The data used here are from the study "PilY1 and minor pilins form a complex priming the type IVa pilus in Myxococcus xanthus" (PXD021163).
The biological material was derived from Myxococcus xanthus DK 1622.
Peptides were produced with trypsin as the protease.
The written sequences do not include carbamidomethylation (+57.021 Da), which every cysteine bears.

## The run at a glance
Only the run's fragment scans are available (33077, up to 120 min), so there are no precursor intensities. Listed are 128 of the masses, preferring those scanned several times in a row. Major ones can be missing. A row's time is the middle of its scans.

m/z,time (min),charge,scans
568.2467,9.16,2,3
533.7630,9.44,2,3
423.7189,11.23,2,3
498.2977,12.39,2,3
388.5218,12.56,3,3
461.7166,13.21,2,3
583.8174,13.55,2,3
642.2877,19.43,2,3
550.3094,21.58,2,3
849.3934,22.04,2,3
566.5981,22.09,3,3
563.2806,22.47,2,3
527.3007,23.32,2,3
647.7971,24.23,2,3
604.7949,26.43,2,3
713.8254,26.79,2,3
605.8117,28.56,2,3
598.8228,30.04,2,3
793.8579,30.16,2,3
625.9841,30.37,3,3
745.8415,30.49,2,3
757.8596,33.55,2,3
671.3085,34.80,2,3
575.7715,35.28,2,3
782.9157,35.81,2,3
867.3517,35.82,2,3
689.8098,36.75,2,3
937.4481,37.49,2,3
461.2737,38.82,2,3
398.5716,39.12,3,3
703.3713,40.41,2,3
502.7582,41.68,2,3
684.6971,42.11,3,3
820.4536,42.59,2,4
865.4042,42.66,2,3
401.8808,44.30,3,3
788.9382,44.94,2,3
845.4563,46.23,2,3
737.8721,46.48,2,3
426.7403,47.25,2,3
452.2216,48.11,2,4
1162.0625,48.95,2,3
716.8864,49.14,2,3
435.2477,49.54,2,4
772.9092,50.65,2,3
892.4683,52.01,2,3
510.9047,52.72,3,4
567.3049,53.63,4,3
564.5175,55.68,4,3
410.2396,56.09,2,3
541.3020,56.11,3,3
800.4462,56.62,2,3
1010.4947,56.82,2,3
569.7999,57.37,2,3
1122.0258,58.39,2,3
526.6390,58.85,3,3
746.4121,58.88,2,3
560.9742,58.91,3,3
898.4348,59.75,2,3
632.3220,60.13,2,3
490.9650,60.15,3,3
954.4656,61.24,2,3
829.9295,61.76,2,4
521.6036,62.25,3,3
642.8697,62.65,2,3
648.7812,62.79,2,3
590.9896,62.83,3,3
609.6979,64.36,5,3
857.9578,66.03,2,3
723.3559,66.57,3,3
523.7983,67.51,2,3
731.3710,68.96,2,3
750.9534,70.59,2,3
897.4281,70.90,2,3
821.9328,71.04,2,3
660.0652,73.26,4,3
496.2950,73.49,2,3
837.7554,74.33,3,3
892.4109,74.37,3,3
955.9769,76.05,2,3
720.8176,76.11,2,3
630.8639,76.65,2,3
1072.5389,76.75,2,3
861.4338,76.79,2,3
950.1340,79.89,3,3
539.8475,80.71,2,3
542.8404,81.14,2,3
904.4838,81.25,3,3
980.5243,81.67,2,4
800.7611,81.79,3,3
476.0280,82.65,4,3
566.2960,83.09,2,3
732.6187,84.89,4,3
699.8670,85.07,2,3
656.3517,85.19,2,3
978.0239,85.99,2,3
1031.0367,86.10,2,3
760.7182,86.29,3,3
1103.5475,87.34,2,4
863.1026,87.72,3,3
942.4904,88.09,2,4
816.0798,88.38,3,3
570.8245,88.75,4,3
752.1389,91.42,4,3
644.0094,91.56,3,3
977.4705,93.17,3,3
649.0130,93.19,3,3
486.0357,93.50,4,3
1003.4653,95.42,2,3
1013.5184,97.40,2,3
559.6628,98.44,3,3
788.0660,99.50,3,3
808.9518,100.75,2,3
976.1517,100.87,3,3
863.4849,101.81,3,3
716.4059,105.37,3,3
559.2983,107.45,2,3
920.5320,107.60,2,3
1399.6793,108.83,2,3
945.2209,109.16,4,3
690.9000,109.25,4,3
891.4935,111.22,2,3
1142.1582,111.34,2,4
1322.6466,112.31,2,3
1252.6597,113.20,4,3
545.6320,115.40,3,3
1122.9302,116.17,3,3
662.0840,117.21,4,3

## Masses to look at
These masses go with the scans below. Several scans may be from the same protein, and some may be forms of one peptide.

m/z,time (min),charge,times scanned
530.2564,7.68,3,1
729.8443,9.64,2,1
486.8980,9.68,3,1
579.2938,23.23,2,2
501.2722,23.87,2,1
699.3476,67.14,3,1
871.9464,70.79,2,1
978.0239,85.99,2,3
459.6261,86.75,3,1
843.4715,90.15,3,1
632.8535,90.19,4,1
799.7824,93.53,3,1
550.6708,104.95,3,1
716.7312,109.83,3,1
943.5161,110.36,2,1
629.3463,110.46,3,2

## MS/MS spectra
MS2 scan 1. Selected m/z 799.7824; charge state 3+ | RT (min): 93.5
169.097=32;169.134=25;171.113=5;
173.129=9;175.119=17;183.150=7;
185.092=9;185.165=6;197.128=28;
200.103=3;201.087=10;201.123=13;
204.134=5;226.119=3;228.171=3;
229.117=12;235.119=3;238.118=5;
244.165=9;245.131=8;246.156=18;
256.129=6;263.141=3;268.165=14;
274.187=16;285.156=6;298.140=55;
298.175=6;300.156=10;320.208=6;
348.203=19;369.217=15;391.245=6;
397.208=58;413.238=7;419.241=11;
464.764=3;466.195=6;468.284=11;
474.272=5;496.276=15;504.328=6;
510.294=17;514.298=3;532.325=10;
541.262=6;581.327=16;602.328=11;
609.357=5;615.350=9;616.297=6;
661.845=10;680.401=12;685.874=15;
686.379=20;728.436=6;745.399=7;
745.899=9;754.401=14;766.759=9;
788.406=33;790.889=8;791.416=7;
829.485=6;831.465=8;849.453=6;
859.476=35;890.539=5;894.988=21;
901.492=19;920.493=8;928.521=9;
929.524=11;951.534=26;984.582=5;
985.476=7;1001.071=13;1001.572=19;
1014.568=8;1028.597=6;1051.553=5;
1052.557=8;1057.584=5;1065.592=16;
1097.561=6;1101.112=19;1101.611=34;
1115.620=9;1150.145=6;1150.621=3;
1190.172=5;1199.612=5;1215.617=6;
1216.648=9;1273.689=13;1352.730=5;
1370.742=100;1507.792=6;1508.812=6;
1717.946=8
Leading candidate: VPAEVLAPLHPGTTLLWQVEAR - 0.99
Peak annotations: internal PA (169.097), a2 (169.134), y1 (175.119), b2 (197.128), internal AE (201.087), internal EV-CO (201.123), internal EV (229.117), internal HP (235.119), internal PGT-H2O (238.118), y2 (246.156), internal PGT (256.129), b3 (268.165), internal PAE (298.140), internal AEV (300.156), internal PLH (348.203), a4 (369.217), b4 (397.208), internal AEVL (413.238), internal APLH (419.241), a5 (468.284), y4 (474.272), b5 (496.276), internal PAEVL (510.294), b10++ (514.298), internal PAEVLA (581.327), y5 (602.328), b6 (609.357), b7 (680.401), y12++ (685.874), y12++ iso1 (686.379), y13-H2O++ (745.399), y13-NH3++ (745.899), y13++ (754.401), y21+++ (766.759), y6 (788.406), y15++ (859.476), b9 (890.539), y16++ (894.988), y7 (901.492), y17++ (951.534), y18++ (1001.071), y18++ iso1 (1001.572), y8 (1014.568), y19++ (1065.592), y20++ (1101.112), y20++ iso1 (1101.611), y9 (1115.620), y10 (1216.648), y11 (1273.689), y12-H2O (1352.730), y12 (1370.742), y13 (1507.792), y15 (1717.946)

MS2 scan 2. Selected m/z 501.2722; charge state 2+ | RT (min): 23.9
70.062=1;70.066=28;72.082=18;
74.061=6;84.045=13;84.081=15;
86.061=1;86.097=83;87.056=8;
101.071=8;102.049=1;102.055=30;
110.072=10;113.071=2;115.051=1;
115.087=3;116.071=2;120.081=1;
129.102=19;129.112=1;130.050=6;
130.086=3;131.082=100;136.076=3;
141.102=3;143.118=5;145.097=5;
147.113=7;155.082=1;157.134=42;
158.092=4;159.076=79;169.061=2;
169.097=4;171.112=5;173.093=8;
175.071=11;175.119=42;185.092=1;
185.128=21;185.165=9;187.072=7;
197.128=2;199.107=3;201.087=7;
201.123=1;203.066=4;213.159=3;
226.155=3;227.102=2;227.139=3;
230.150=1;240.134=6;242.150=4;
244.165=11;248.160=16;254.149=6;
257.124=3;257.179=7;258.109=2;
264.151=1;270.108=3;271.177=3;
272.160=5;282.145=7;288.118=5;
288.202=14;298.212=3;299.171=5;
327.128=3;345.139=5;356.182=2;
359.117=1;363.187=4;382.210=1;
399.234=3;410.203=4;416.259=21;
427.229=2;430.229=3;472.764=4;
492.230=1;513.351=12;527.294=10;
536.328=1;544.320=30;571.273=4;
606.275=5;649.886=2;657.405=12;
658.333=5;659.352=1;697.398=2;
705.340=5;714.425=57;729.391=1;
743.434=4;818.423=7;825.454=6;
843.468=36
Leading candidate: SAEGLQQIR - 0.99
Peak annotations: imm(E-H2O) (84.045), imm(L/I) (86.097), imm(Q) (101.071), imm(E) (102.055), imm(R) (129.112), a2 (131.082), internal GL-CO (143.118), y1-NH3 (158.092), b2 (159.076), internal EG-H2O (169.061), internal GL (171.112), internal AE-CO (173.093), y1 (175.119), internal EG (187.072), internal AE (201.087), internal LQ (242.150), internal QQ (257.124), internal AEG (258.109), y4-NH3++ (264.151), b3-H2O (270.108), y2-NH3 (271.177), b3 (288.118), y2 (288.202), internal GLQ (299.171), b4-H2O (327.128), b4 (345.139), y3-NH3 (399.234), y3 (416.259), internal GLQQ (427.229), y4-NH3 (527.294), y4 (544.320), y5 (657.405), y6-NH3 (697.398), y6 (714.425), y7-H2O (825.454), y7 (843.468)

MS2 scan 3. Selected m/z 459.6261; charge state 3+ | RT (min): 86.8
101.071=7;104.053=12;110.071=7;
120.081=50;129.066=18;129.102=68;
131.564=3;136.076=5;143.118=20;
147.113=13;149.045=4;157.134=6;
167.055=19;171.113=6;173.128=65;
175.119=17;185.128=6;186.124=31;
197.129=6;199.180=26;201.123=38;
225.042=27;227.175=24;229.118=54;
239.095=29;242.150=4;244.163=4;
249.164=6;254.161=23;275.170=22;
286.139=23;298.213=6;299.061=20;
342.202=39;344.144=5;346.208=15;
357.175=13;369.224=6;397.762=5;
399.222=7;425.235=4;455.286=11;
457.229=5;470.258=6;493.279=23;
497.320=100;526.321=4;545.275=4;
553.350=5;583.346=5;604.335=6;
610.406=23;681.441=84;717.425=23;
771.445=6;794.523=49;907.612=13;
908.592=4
Leading candidate: AGIDLLLAIPRPK - 0.99
Peak annotations: a2 (101.071), b2 (129.066), y1-H2O (129.102), y1 (147.113), b3 (242.150), y2 (244.163), y4++ (249.164), internal GID (286.139), internal LLA (298.213), internal IDL (342.202), b4 (357.175), y7++ (397.762), internal GIDL (399.222), internal IDLL (455.286), b5 (470.258), y4 (497.320), b6 (583.346), y5 (610.406), y6 (681.441), y7 (794.523), y8 (907.612)
Probable second peptide in the scan: LLKDVMAIFAGKA (3+, m/z 459.60): b2 (227.175), y3 (275.170), y4 (346.208), y5 (493.279), b7 (771.445)

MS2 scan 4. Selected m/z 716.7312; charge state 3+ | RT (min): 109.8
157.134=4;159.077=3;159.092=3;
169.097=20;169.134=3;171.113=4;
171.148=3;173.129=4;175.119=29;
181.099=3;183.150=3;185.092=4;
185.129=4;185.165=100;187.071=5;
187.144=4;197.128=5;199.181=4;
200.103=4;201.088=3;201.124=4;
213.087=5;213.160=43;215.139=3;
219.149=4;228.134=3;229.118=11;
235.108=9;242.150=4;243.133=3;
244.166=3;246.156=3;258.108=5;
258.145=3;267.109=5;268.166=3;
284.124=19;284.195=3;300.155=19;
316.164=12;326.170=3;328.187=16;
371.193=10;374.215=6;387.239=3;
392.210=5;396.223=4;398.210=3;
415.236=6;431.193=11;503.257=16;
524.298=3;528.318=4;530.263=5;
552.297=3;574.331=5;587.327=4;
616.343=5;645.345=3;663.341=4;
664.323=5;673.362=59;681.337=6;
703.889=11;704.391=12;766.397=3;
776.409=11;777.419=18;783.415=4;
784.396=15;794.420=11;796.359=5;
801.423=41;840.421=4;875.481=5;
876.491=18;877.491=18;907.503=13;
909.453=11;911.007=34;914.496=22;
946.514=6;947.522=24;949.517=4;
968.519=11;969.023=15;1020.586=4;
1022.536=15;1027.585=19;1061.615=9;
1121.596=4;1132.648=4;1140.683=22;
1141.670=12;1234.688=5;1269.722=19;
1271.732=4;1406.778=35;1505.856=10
Leading candidate: VLDPAFVHELLIQGLEQAR - 0.99
Peak annotations: internal PA (169.097), internal GL (171.113), y1 (175.119), internal DP-CO (185.092), a2 (185.165), internal QA (200.103), internal LD-CO (201.124), internal DP (213.087), b2 (213.160), internal EL-CO (215.139), internal LD (229.118), internal IQ (242.150), internal EL (243.133), y2 (246.156), internal EQ (258.108), internal HE (267.109), internal DPA (284.124), internal GLE (300.155), internal PAF (316.164), internal LDP (326.170), b3 (328.187), internal LEQ (371.193), y3 (374.215), y7-H2O++ (392.210), internal PAFV (415.236), internal DPAF (431.193), y4 (503.257), b10-H2O++ (552.297), y5 (616.343), y6 (673.362), internal PAFVHE (681.337), y12++ (703.889), y12++ iso1 (704.391), y7-H2O (783.415), y7-NH3 (784.396), y7 (801.423), y16++ (911.007), y8 (914.496), y17++ (968.519), y17++ iso1 (969.023), y9 (1027.585), b10 (1121.596), y10 (1140.683), b11 (1234.688), y11 (1269.722), y12 (1406.778), y13 (1505.856)

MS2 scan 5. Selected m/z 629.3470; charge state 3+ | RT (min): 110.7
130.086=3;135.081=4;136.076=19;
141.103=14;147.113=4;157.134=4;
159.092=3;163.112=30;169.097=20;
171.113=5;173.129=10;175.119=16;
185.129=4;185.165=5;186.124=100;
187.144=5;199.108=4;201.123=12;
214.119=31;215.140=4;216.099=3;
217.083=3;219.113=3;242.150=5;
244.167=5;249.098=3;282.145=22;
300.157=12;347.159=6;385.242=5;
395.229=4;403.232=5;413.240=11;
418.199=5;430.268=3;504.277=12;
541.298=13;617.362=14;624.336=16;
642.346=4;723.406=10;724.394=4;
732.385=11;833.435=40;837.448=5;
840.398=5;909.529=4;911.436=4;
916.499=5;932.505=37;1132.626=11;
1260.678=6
Leading candidate: NVPTTIQTVVTDLTNAAK - 0.99
Peak annotations: y1-NH3 (130.086), y1 (147.113), internal PT-CO (171.113), a2 (186.124), internal TI-CO (187.144), internal PT (199.108), y2-NH3 (201.123), b2 (214.119), internal TI (215.140), internal TN (216.099), internal TD (217.083), internal IQ (242.150), internal PTT-H2O (282.145), internal PTT (300.157), y4 (403.232), internal PTTI (413.240), y5 (504.277), internal PTTIQ (541.298), y6 (617.362), internal PTTIQT (642.346), y7 (732.385), y8 (833.435), b8-H2O (837.448), y9 (932.505), y11 (1132.626), y12 (1260.678)

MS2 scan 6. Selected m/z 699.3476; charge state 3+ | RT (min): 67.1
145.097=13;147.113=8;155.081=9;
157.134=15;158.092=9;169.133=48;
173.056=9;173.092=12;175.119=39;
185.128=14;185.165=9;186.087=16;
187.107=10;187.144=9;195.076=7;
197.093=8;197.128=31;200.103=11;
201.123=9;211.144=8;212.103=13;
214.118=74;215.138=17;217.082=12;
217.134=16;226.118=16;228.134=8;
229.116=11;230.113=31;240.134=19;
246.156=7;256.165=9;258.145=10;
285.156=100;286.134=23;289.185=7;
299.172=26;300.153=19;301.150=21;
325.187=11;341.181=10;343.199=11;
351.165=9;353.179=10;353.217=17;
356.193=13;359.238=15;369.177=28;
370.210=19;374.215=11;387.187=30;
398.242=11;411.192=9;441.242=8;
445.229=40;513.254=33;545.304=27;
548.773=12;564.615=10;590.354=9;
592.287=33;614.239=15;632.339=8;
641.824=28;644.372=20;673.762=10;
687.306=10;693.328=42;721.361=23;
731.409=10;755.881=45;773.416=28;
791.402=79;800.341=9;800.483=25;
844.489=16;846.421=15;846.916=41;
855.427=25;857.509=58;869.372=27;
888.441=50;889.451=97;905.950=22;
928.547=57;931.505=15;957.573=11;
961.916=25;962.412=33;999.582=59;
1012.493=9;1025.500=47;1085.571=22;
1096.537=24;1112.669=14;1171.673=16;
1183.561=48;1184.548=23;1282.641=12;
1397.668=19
Leading candidate: GDLTQAIDVSAHDEVGELAR - 0.99
Peak annotations: y1-NH3 (158.092), b2 (173.056), y1 (175.119), y2 (246.156), a3 (258.145), internal AID (300.153), internal TQA (301.150), internal LTQ-H2O (325.187), internal LTQ (343.199), y3 (359.238), b4-H2O (369.177), b4 (387.187), y9++ (513.254), y5 (545.304), y10++ (548.773), y11++ (592.287), y12++ (641.824), y6 (644.372), y14++ (755.881), y7 (773.416), y15++ (791.402), y16-H2O++ (846.421), y16-NH3++ (846.916), y16++ (855.427), y8 (888.441), y17++ (905.950), y9 (1025.500), y10 (1096.537), y11 (1183.561), y12 (1282.641), y13 (1397.668)
Probable second peptide in the scan: VNALAAGPLSTIAAK (2+, m/z 698.91): y1 (147.113), b2 (214.118), b3 (285.156), y3 (289.185), b4 (398.242), y6 (590.354), y8 (800.483), y9 (857.509), y10 (928.547), y11 (999.582), y12 (1112.669)

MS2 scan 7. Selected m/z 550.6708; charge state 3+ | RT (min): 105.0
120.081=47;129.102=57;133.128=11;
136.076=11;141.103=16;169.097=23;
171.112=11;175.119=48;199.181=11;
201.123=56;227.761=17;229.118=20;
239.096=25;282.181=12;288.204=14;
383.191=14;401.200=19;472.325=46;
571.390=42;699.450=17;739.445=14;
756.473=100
Leading candidate: VETAVPALLGQVALLR - 0.99
Peak annotations: internal PA-CO (141.103), internal PA (169.097), internal AV (171.112), y1 (175.119), a2 (201.123), b2 (229.118), internal PAL (282.181), y2 (288.204), b4-H2O (383.191), b4 (401.200), y4 (472.325), y5 (571.390), y6 (699.450), y7-NH3 (739.445), y7 (756.473)

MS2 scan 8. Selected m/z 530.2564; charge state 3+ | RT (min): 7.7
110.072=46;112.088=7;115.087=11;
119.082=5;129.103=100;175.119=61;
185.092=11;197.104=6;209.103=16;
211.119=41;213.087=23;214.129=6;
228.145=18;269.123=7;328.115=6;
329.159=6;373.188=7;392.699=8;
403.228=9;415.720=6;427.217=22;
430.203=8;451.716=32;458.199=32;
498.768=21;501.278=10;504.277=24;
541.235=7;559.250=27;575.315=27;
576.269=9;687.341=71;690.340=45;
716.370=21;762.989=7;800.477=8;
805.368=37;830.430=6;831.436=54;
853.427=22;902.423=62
Leading candidate: GRDETKPDDATVER - 0.99
Peak annotations: imm(R-NH3) (112.088), y1 (175.119), internal PD-CO (185.092), b2-NH3 (197.104), internal PD (213.087), b2 (214.129), internal PDD (328.115), b3 (329.159), b7++ (392.699), y3 (403.228), a4 (430.203), y8++ (451.716), b4 (458.199), y4 (504.277), b5-H2O (541.235), b5 (559.250), y5 (575.315), b6 (687.341), y6 (690.340), y7 (805.368), y8 (902.423)

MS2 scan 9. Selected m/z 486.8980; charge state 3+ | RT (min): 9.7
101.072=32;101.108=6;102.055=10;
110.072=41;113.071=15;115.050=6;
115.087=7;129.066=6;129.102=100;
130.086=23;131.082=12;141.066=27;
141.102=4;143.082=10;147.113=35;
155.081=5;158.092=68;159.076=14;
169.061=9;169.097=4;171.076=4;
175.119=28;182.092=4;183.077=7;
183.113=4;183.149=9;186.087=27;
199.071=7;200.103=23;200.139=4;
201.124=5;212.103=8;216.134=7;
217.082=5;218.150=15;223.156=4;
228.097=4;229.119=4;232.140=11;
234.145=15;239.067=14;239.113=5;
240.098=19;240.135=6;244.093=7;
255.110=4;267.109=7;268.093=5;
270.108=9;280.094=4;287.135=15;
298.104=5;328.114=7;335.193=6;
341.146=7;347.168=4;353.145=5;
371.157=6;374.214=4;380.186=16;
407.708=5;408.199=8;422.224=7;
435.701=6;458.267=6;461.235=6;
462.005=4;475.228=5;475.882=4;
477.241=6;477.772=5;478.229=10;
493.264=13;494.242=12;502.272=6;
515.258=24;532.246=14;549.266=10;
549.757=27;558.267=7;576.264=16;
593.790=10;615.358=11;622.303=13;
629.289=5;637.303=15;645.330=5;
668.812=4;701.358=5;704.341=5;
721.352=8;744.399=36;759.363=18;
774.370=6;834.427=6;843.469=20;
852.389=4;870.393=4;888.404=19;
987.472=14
Leading candidate: NASAQVEHEASTSK - 0.99
Peak annotations: imm(Q) (101.072), imm(K) (101.108), imm(E) (102.055), imm(H) (110.072), y1-H2O (129.102), y1-NH3 (130.086), y1 (147.113), a2 (158.092), b2-NH3 (169.061), b2 (186.087), y2-H2O (216.134), y2 (234.145), b3-H2O (255.110), internal SAQ (287.135), y3 (335.193), y7++ (380.186), y4 (422.224), y8-H2O++ (435.701), y5 (493.264), y9++ (494.242), y10-H2O++ (549.266), y10-NH3++ (549.757), y10++ (558.267), y11++ (593.790), y6 (622.303), y12++ (637.303), y7 (759.363), y8-H2O (870.393), y8 (888.404), y9 (987.472)

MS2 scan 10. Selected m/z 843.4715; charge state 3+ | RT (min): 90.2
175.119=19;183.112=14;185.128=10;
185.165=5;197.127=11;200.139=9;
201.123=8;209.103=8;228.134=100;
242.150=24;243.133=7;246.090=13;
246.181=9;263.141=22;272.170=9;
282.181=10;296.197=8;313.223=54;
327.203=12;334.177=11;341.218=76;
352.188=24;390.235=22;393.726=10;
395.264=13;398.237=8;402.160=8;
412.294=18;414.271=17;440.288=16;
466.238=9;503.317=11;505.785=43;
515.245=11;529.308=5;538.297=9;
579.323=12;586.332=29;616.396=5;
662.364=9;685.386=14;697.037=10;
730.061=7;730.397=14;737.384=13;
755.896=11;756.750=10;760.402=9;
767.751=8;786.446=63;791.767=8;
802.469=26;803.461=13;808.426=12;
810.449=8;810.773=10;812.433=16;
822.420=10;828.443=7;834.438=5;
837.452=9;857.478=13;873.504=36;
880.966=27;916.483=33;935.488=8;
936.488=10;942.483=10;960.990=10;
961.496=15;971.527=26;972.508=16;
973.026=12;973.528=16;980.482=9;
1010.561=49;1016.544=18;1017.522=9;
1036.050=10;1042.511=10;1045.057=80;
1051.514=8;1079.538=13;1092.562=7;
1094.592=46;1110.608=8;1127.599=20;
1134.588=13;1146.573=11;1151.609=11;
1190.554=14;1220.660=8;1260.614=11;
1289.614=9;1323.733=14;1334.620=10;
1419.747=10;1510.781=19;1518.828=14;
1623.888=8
Leading candidate: VGALVGSIAHLSDQAVHAGEIIGSVK - 0.90
Peak annotations: internal SI-H2O (183.112), internal AL (185.128), a3 (200.139), internal SI (201.123), internal AH (209.103), b3 (228.134), internal GAL (242.150), internal EI (243.133), y2 (246.181), a4 (313.223), b4 (341.218), y4 (390.235), internal SDQA (402.160), a5 (412.294), b5 (440.288), y5 (503.317), y10++ (505.785), y6 (616.396), y15++ (755.896), y23+++ (767.751), y8 (802.469), y16++ (812.433), b17++ (828.443), precursor-H2O+++ (837.452), y9 (873.504), y17++ (880.966), y18++ (916.483), y19++ (973.026), y19++ iso1 (973.528), y10 (1010.561), y20++ (1016.544), y21-H2O++ (1036.050), y21++ (1045.057), y22++ (1094.592), b13 (1220.660), b15 (1419.747), y15 (1510.781), b16 (1518.828), y16 (1623.888)

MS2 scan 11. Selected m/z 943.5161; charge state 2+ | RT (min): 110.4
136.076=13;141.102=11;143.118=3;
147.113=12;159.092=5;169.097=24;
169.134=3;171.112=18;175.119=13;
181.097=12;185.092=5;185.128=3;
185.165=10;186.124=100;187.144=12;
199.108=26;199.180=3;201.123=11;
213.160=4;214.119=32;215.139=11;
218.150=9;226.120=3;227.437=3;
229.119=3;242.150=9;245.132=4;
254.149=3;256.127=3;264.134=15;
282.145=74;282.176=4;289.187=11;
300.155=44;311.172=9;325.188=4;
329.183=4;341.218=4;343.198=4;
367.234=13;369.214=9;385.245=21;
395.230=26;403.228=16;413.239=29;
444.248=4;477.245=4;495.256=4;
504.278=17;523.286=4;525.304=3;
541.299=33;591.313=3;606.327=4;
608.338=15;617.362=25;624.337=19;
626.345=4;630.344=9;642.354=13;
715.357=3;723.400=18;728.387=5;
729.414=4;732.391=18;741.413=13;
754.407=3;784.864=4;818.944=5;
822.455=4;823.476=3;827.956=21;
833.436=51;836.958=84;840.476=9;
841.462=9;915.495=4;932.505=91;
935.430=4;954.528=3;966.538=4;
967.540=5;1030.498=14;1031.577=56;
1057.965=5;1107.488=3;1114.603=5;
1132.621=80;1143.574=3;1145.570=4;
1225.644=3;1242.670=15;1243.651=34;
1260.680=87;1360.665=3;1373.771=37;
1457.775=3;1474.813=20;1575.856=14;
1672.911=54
Same neutral mass as scan 5, at another charge and at about the same time. Shared peaks include that scan's y4, y5, y6, y7, y8, y9, y11 and y12.
Leading candidate: NVPTTIQTVVTDLTNAAK - 0.99
Peak annotations: y1 (147.113), internal PT-CO (171.112), internal PT-H2O (181.097), a2 (186.124), internal TI-CO (187.144), internal PT (199.108), y2-NH3 (201.123), b2 (214.119), internal TI (215.139), y2 (218.150), internal DL (229.119), internal IQ (242.150), internal PTT-H2O (282.145), y3 (289.187), internal PTT (300.155), b3 (311.172), internal TIQ-H2O (325.188), internal QTV (329.183), internal TIQ (343.198), y4 (403.228), internal PTTI (413.239), internal TTIQ (444.248), b5-H2O (495.256), y5 (504.278), internal PTTIQ (541.299), b6-H2O (608.338), y6 (617.362), b6 (626.345), y7-NH3 (715.357), y7 (732.391), b7 (754.407), y16-H2O++ (827.956), y8 (833.436), y16++ (836.958), y9 (932.505), b9 (954.528), y10 (1031.577), y11-H2O (1114.603), y11 (1132.621), y12-H2O (1242.670), y12-NH3 (1243.651), y12 (1260.680), y13 (1373.771), y14-NH3 (1457.775), y14 (1474.813), y15 (1575.856), y16 (1672.911)

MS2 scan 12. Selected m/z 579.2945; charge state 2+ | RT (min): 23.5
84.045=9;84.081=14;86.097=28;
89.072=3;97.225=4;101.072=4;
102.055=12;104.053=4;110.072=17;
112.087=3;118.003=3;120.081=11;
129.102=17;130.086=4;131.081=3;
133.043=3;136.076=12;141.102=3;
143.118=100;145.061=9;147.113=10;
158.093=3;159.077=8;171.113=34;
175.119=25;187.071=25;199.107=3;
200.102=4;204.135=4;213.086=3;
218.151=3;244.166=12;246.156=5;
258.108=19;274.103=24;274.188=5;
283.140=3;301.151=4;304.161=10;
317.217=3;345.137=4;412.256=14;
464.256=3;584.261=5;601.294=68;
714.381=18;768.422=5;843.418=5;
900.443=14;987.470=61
Leading candidate: AVSGELPAEER - 0.99
Peak annotations: imm(E-H2O) (84.045), imm(L/I) (86.097), imm(E) (102.055), imm(R-NH3) (112.087), a2 (143.118), internal SG (145.061), y1-NH3 (158.093), internal GE-CO (159.077), b2 (171.113), y1 (175.119), internal GE (187.071), internal SGE (274.103), y5++ (301.151), y2 (304.161), y5 (601.294), y6 (714.381), y7 (843.418), y8 (900.443), y9 (987.470)

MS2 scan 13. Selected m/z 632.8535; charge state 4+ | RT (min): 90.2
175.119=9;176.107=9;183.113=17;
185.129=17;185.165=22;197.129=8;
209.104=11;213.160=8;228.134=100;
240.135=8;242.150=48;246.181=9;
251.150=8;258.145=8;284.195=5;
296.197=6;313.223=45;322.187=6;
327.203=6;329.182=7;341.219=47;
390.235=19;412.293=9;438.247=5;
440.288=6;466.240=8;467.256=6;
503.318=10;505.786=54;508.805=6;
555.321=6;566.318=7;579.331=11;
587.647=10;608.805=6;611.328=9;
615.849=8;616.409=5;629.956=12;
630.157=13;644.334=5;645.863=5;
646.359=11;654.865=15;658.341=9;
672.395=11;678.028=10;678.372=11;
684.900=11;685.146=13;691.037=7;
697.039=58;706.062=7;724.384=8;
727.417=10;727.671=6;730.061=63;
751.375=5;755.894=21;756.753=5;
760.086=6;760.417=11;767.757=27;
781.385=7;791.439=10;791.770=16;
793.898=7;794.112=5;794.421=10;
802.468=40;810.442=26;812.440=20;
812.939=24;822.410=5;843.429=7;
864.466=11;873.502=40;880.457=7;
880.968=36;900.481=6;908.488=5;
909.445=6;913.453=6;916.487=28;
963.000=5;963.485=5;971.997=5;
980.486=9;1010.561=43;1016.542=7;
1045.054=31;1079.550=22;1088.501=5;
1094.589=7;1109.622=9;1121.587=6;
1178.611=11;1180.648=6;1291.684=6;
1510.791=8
Same neutral mass as scan 10, in a different charge state and at about the same time. The peaks in common include scan 10's y15++, y16++, y17++, y18++, y20++, y21++, y22++ and y23+++.
Leading candidate: VGALVGSIAHLSDQAVHAGEIIGSVK - 0.99
Peak annotations: internal AL (185.129), internal LV-CO (185.165), internal AH (209.104), internal LV (213.160), b3 (228.134), internal GSI-H2O (240.135), internal GAL (242.150), y2 (246.181), internal HL (251.150), internal GSI (258.145), internal ALV (284.195), a4 (313.223), internal IAH (322.187), internal GSIA (329.182), b4 (341.219), y4 (390.235), a5 (412.293), b5 (440.288), y5 (503.318), y10++ (505.786), y11++ (555.321), y17+++ (587.647), y18+++ (611.328), y6 (616.409), y13-H2O++ (645.863), y13-NH3++ (646.359), y13++ (654.865), y20+++ (678.028), y21+++ (697.039), y22+++ (730.061), y15++ (755.894), y23+++ (767.757), y24+++ (791.439), y24+++ iso1 (791.770), y8 (802.468), y25+++ (810.442), y16++ (812.440), y16++ iso1 (812.939), y9 (873.502), y17++ (880.968), y18++ (916.487), y10 (1010.561), y20++ (1016.542), y21++ (1045.054), y22++ (1094.589), y11 (1109.622), y15 (1510.791)

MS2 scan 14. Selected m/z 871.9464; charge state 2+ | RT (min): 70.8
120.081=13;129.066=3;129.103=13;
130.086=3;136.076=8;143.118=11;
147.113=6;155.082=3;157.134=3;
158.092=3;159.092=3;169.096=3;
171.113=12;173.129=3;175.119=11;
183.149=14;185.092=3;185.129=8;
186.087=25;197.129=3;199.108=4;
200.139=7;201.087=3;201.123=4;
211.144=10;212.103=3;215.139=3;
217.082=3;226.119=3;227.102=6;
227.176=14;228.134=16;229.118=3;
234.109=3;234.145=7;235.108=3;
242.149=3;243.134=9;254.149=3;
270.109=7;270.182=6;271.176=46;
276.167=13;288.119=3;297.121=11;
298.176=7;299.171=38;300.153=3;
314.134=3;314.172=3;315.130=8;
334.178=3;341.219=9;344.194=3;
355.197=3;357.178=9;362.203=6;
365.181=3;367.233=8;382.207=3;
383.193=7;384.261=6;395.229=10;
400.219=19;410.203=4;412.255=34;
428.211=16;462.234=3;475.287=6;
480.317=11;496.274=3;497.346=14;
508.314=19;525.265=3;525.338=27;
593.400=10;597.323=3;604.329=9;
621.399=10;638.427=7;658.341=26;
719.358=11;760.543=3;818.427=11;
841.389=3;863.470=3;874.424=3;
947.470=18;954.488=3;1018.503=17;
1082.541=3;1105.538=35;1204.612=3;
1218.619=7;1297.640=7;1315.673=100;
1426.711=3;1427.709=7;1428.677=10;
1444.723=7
Leading candidate: AGGLEPLSAEVDELQSK - 0.99
Peak annotations: b2 (129.066), y1-H2O (129.103), y1-NH3 (130.086), y1 (147.113), a3 (158.092), b3 (186.087), internal GGL (228.134), y2 (234.145), internal SAE-H2O (270.109), a4 (271.176), internal SAE (288.119), internal PLS (298.176), b4 (299.171), internal GLE (300.153), y3-H2O (344.194), internal GGLE (357.178), y3 (362.203), a5 (400.219), b5-H2O (410.203), b5 (428.211), y4 (475.287), b6 (525.265), internal PLSAEV (597.323), y5 (604.329), y12++ (658.341), y6 (719.358), y7 (818.427), y8 (947.470), y9 (1018.503), y10 (1105.538), y11 (1218.619), y12 (1315.673), y13-H2O (1426.711), y13 (1444.723)

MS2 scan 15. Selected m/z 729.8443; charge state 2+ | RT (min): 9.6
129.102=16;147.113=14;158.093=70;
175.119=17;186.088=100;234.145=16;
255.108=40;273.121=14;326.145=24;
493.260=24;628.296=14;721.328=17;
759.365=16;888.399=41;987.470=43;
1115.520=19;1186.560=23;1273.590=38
Same neutral mass as scan 9, at another charge and at about the same time. Shared peaks include that scan's b2, y1, y2, y5, y7, y8 and y9.
Leading candidate: NASAQVEHEASTSK - 0.99
Peak annotations: y1-H2O (129.102), y1 (147.113), a2 (158.093), b2 (186.088), y2 (234.145), b3-H2O (255.108), b3 (273.121), b4-H2O (326.145), y5 (493.260), y12-H2O++ (628.296), precursor-NH3++ (721.328), y7 (759.365), y8 (888.399), y9 (987.470), y10 (1115.520), y11 (1186.560), y12 (1273.590)

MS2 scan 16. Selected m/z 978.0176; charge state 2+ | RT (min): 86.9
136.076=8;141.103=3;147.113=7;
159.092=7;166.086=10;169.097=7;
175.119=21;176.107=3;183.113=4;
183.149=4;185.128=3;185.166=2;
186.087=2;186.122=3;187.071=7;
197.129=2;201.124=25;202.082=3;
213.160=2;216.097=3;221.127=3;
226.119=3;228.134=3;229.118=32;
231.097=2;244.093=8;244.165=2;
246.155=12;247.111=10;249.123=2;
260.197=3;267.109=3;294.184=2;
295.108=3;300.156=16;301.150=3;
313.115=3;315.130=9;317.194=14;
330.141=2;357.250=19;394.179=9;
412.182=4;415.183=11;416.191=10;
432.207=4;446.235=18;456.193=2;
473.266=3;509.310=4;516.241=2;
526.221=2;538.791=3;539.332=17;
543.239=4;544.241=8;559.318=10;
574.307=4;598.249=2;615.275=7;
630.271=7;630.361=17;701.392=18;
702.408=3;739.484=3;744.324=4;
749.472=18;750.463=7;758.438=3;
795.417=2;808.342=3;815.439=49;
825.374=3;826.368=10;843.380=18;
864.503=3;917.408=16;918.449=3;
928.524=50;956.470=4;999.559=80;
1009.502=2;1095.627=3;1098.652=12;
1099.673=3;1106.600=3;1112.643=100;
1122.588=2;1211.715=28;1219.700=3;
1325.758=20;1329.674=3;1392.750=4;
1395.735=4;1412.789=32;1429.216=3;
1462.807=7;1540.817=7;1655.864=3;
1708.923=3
Leading candidate: DLADQSNVLALNAAIEAAR - 0.99
Peak annotations: y1 (175.119), internal LA (185.128), internal VL-CO (185.166), internal NA (186.087), internal AD (187.071), a2 (201.124), internal SN (202.082), internal VL (213.160), internal QS (216.097), internal LN (228.134), b2 (229.118), internal DQ (244.093), y2 (246.155), b3 (300.156), internal SNV (301.150), internal ADQ (315.130), y3 (317.194), internal QSN (330.141), b4 (415.183), y4 (446.235), b5-NH3 (526.221), b5 (543.239), y5 (559.318), b6 (630.271), y6 (630.361), y7 (701.392), b7 (744.324), y8 (815.439), b8-H2O (825.374), b8-NH3 (826.368), b8 (843.380), y9 (928.524), b9 (956.470), y10 (999.559), b10-H2O (1009.502), y11-NH3 (1095.627), y11 (1112.643), b11-H2O (1122.588), y12 (1211.715), y13 (1325.758), y14 (1412.789), y16 (1655.864), y17-H2O (1708.923)

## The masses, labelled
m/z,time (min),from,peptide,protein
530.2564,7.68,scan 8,GRDETKPDDATVER,Uncharacterized protein (Q1DA96)
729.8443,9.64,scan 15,NASAQVEHEASTSK,sufB
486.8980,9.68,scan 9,NASAQVEHEASTSK,sufB
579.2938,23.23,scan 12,AVSGELPAEER,Uncharacterized protein (Q1DA96)
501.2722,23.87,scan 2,SAEGLQQIR,Methyl-accepting chemotaxis protein (Q1DFW6)
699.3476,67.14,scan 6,GDLTQAIDVSAHDEVGELAR,Methyl-accepting chemotaxis protein (Q1DFW6)
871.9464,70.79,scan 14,AGGLEPLSAEVDELQSK,Methyl-accepting chemotaxis protein (Q1DFW6)
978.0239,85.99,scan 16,DLADQSNVLALNAAIEAAR,Methyl-accepting chemotaxis protein (Q1DFW6)
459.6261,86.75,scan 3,AGIDLLLAIPRPK,Ribosomal RNA small subunit methyltransferase E (Q1DAR7)
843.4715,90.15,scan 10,VGALVGSIAHLSDQAVHAGEIIGSVK,Methyl-accepting chemotaxis protein (Q1DFW6)
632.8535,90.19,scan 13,VGALVGSIAHLSDQAVHAGEIIGSVK,Methyl-accepting chemotaxis protein (Q1DFW6)
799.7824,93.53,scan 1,VPAEVLAPLHPGTTLLWQVEAR,Uncharacterized protein (Q1DA96)
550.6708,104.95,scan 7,VETAVPALLGQVALLR,Ribosomal RNA small subunit methyltransferase E (Q1DAR7)
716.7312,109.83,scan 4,VLDPAFVHELLIQGLEQAR,Ribosomal RNA small subunit methyltransferase E (Q1DAR7)
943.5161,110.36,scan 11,NVPTTIQTVVTDLTNAAK,Methyl-accepting chemotaxis protein (Q1DFW6)
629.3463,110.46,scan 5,NVPTTIQTVVTDLTNAAK,Methyl-accepting chemotaxis protein (Q1DFW6)

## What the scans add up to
- Scans 1, 8 and 12: 3 peptides of Uncharacterized protein (MXAN_2205, Q1DA96). These scans cover residues 14-27, 53-63 and 215-236 of its 253 residues.
- Scans 2, 5, 6, 10, 11, 13, 14 and 16: 6 peptides of Methyl-accepting chemotaxis protein (MXAN_0174, Q1DFW6). These scans cover residues 74-90, 220-239, 250-267, 332-340 and 343-387 of its 530 residues.
- Scans 3, 4 and 7: 3 peptides of Ribosomal RNA small subunit methyltransferase E (MXAN_2027, Q1DAR7). These scans cover residues 75-87, 121-139 and 227-242 of its 254 residues.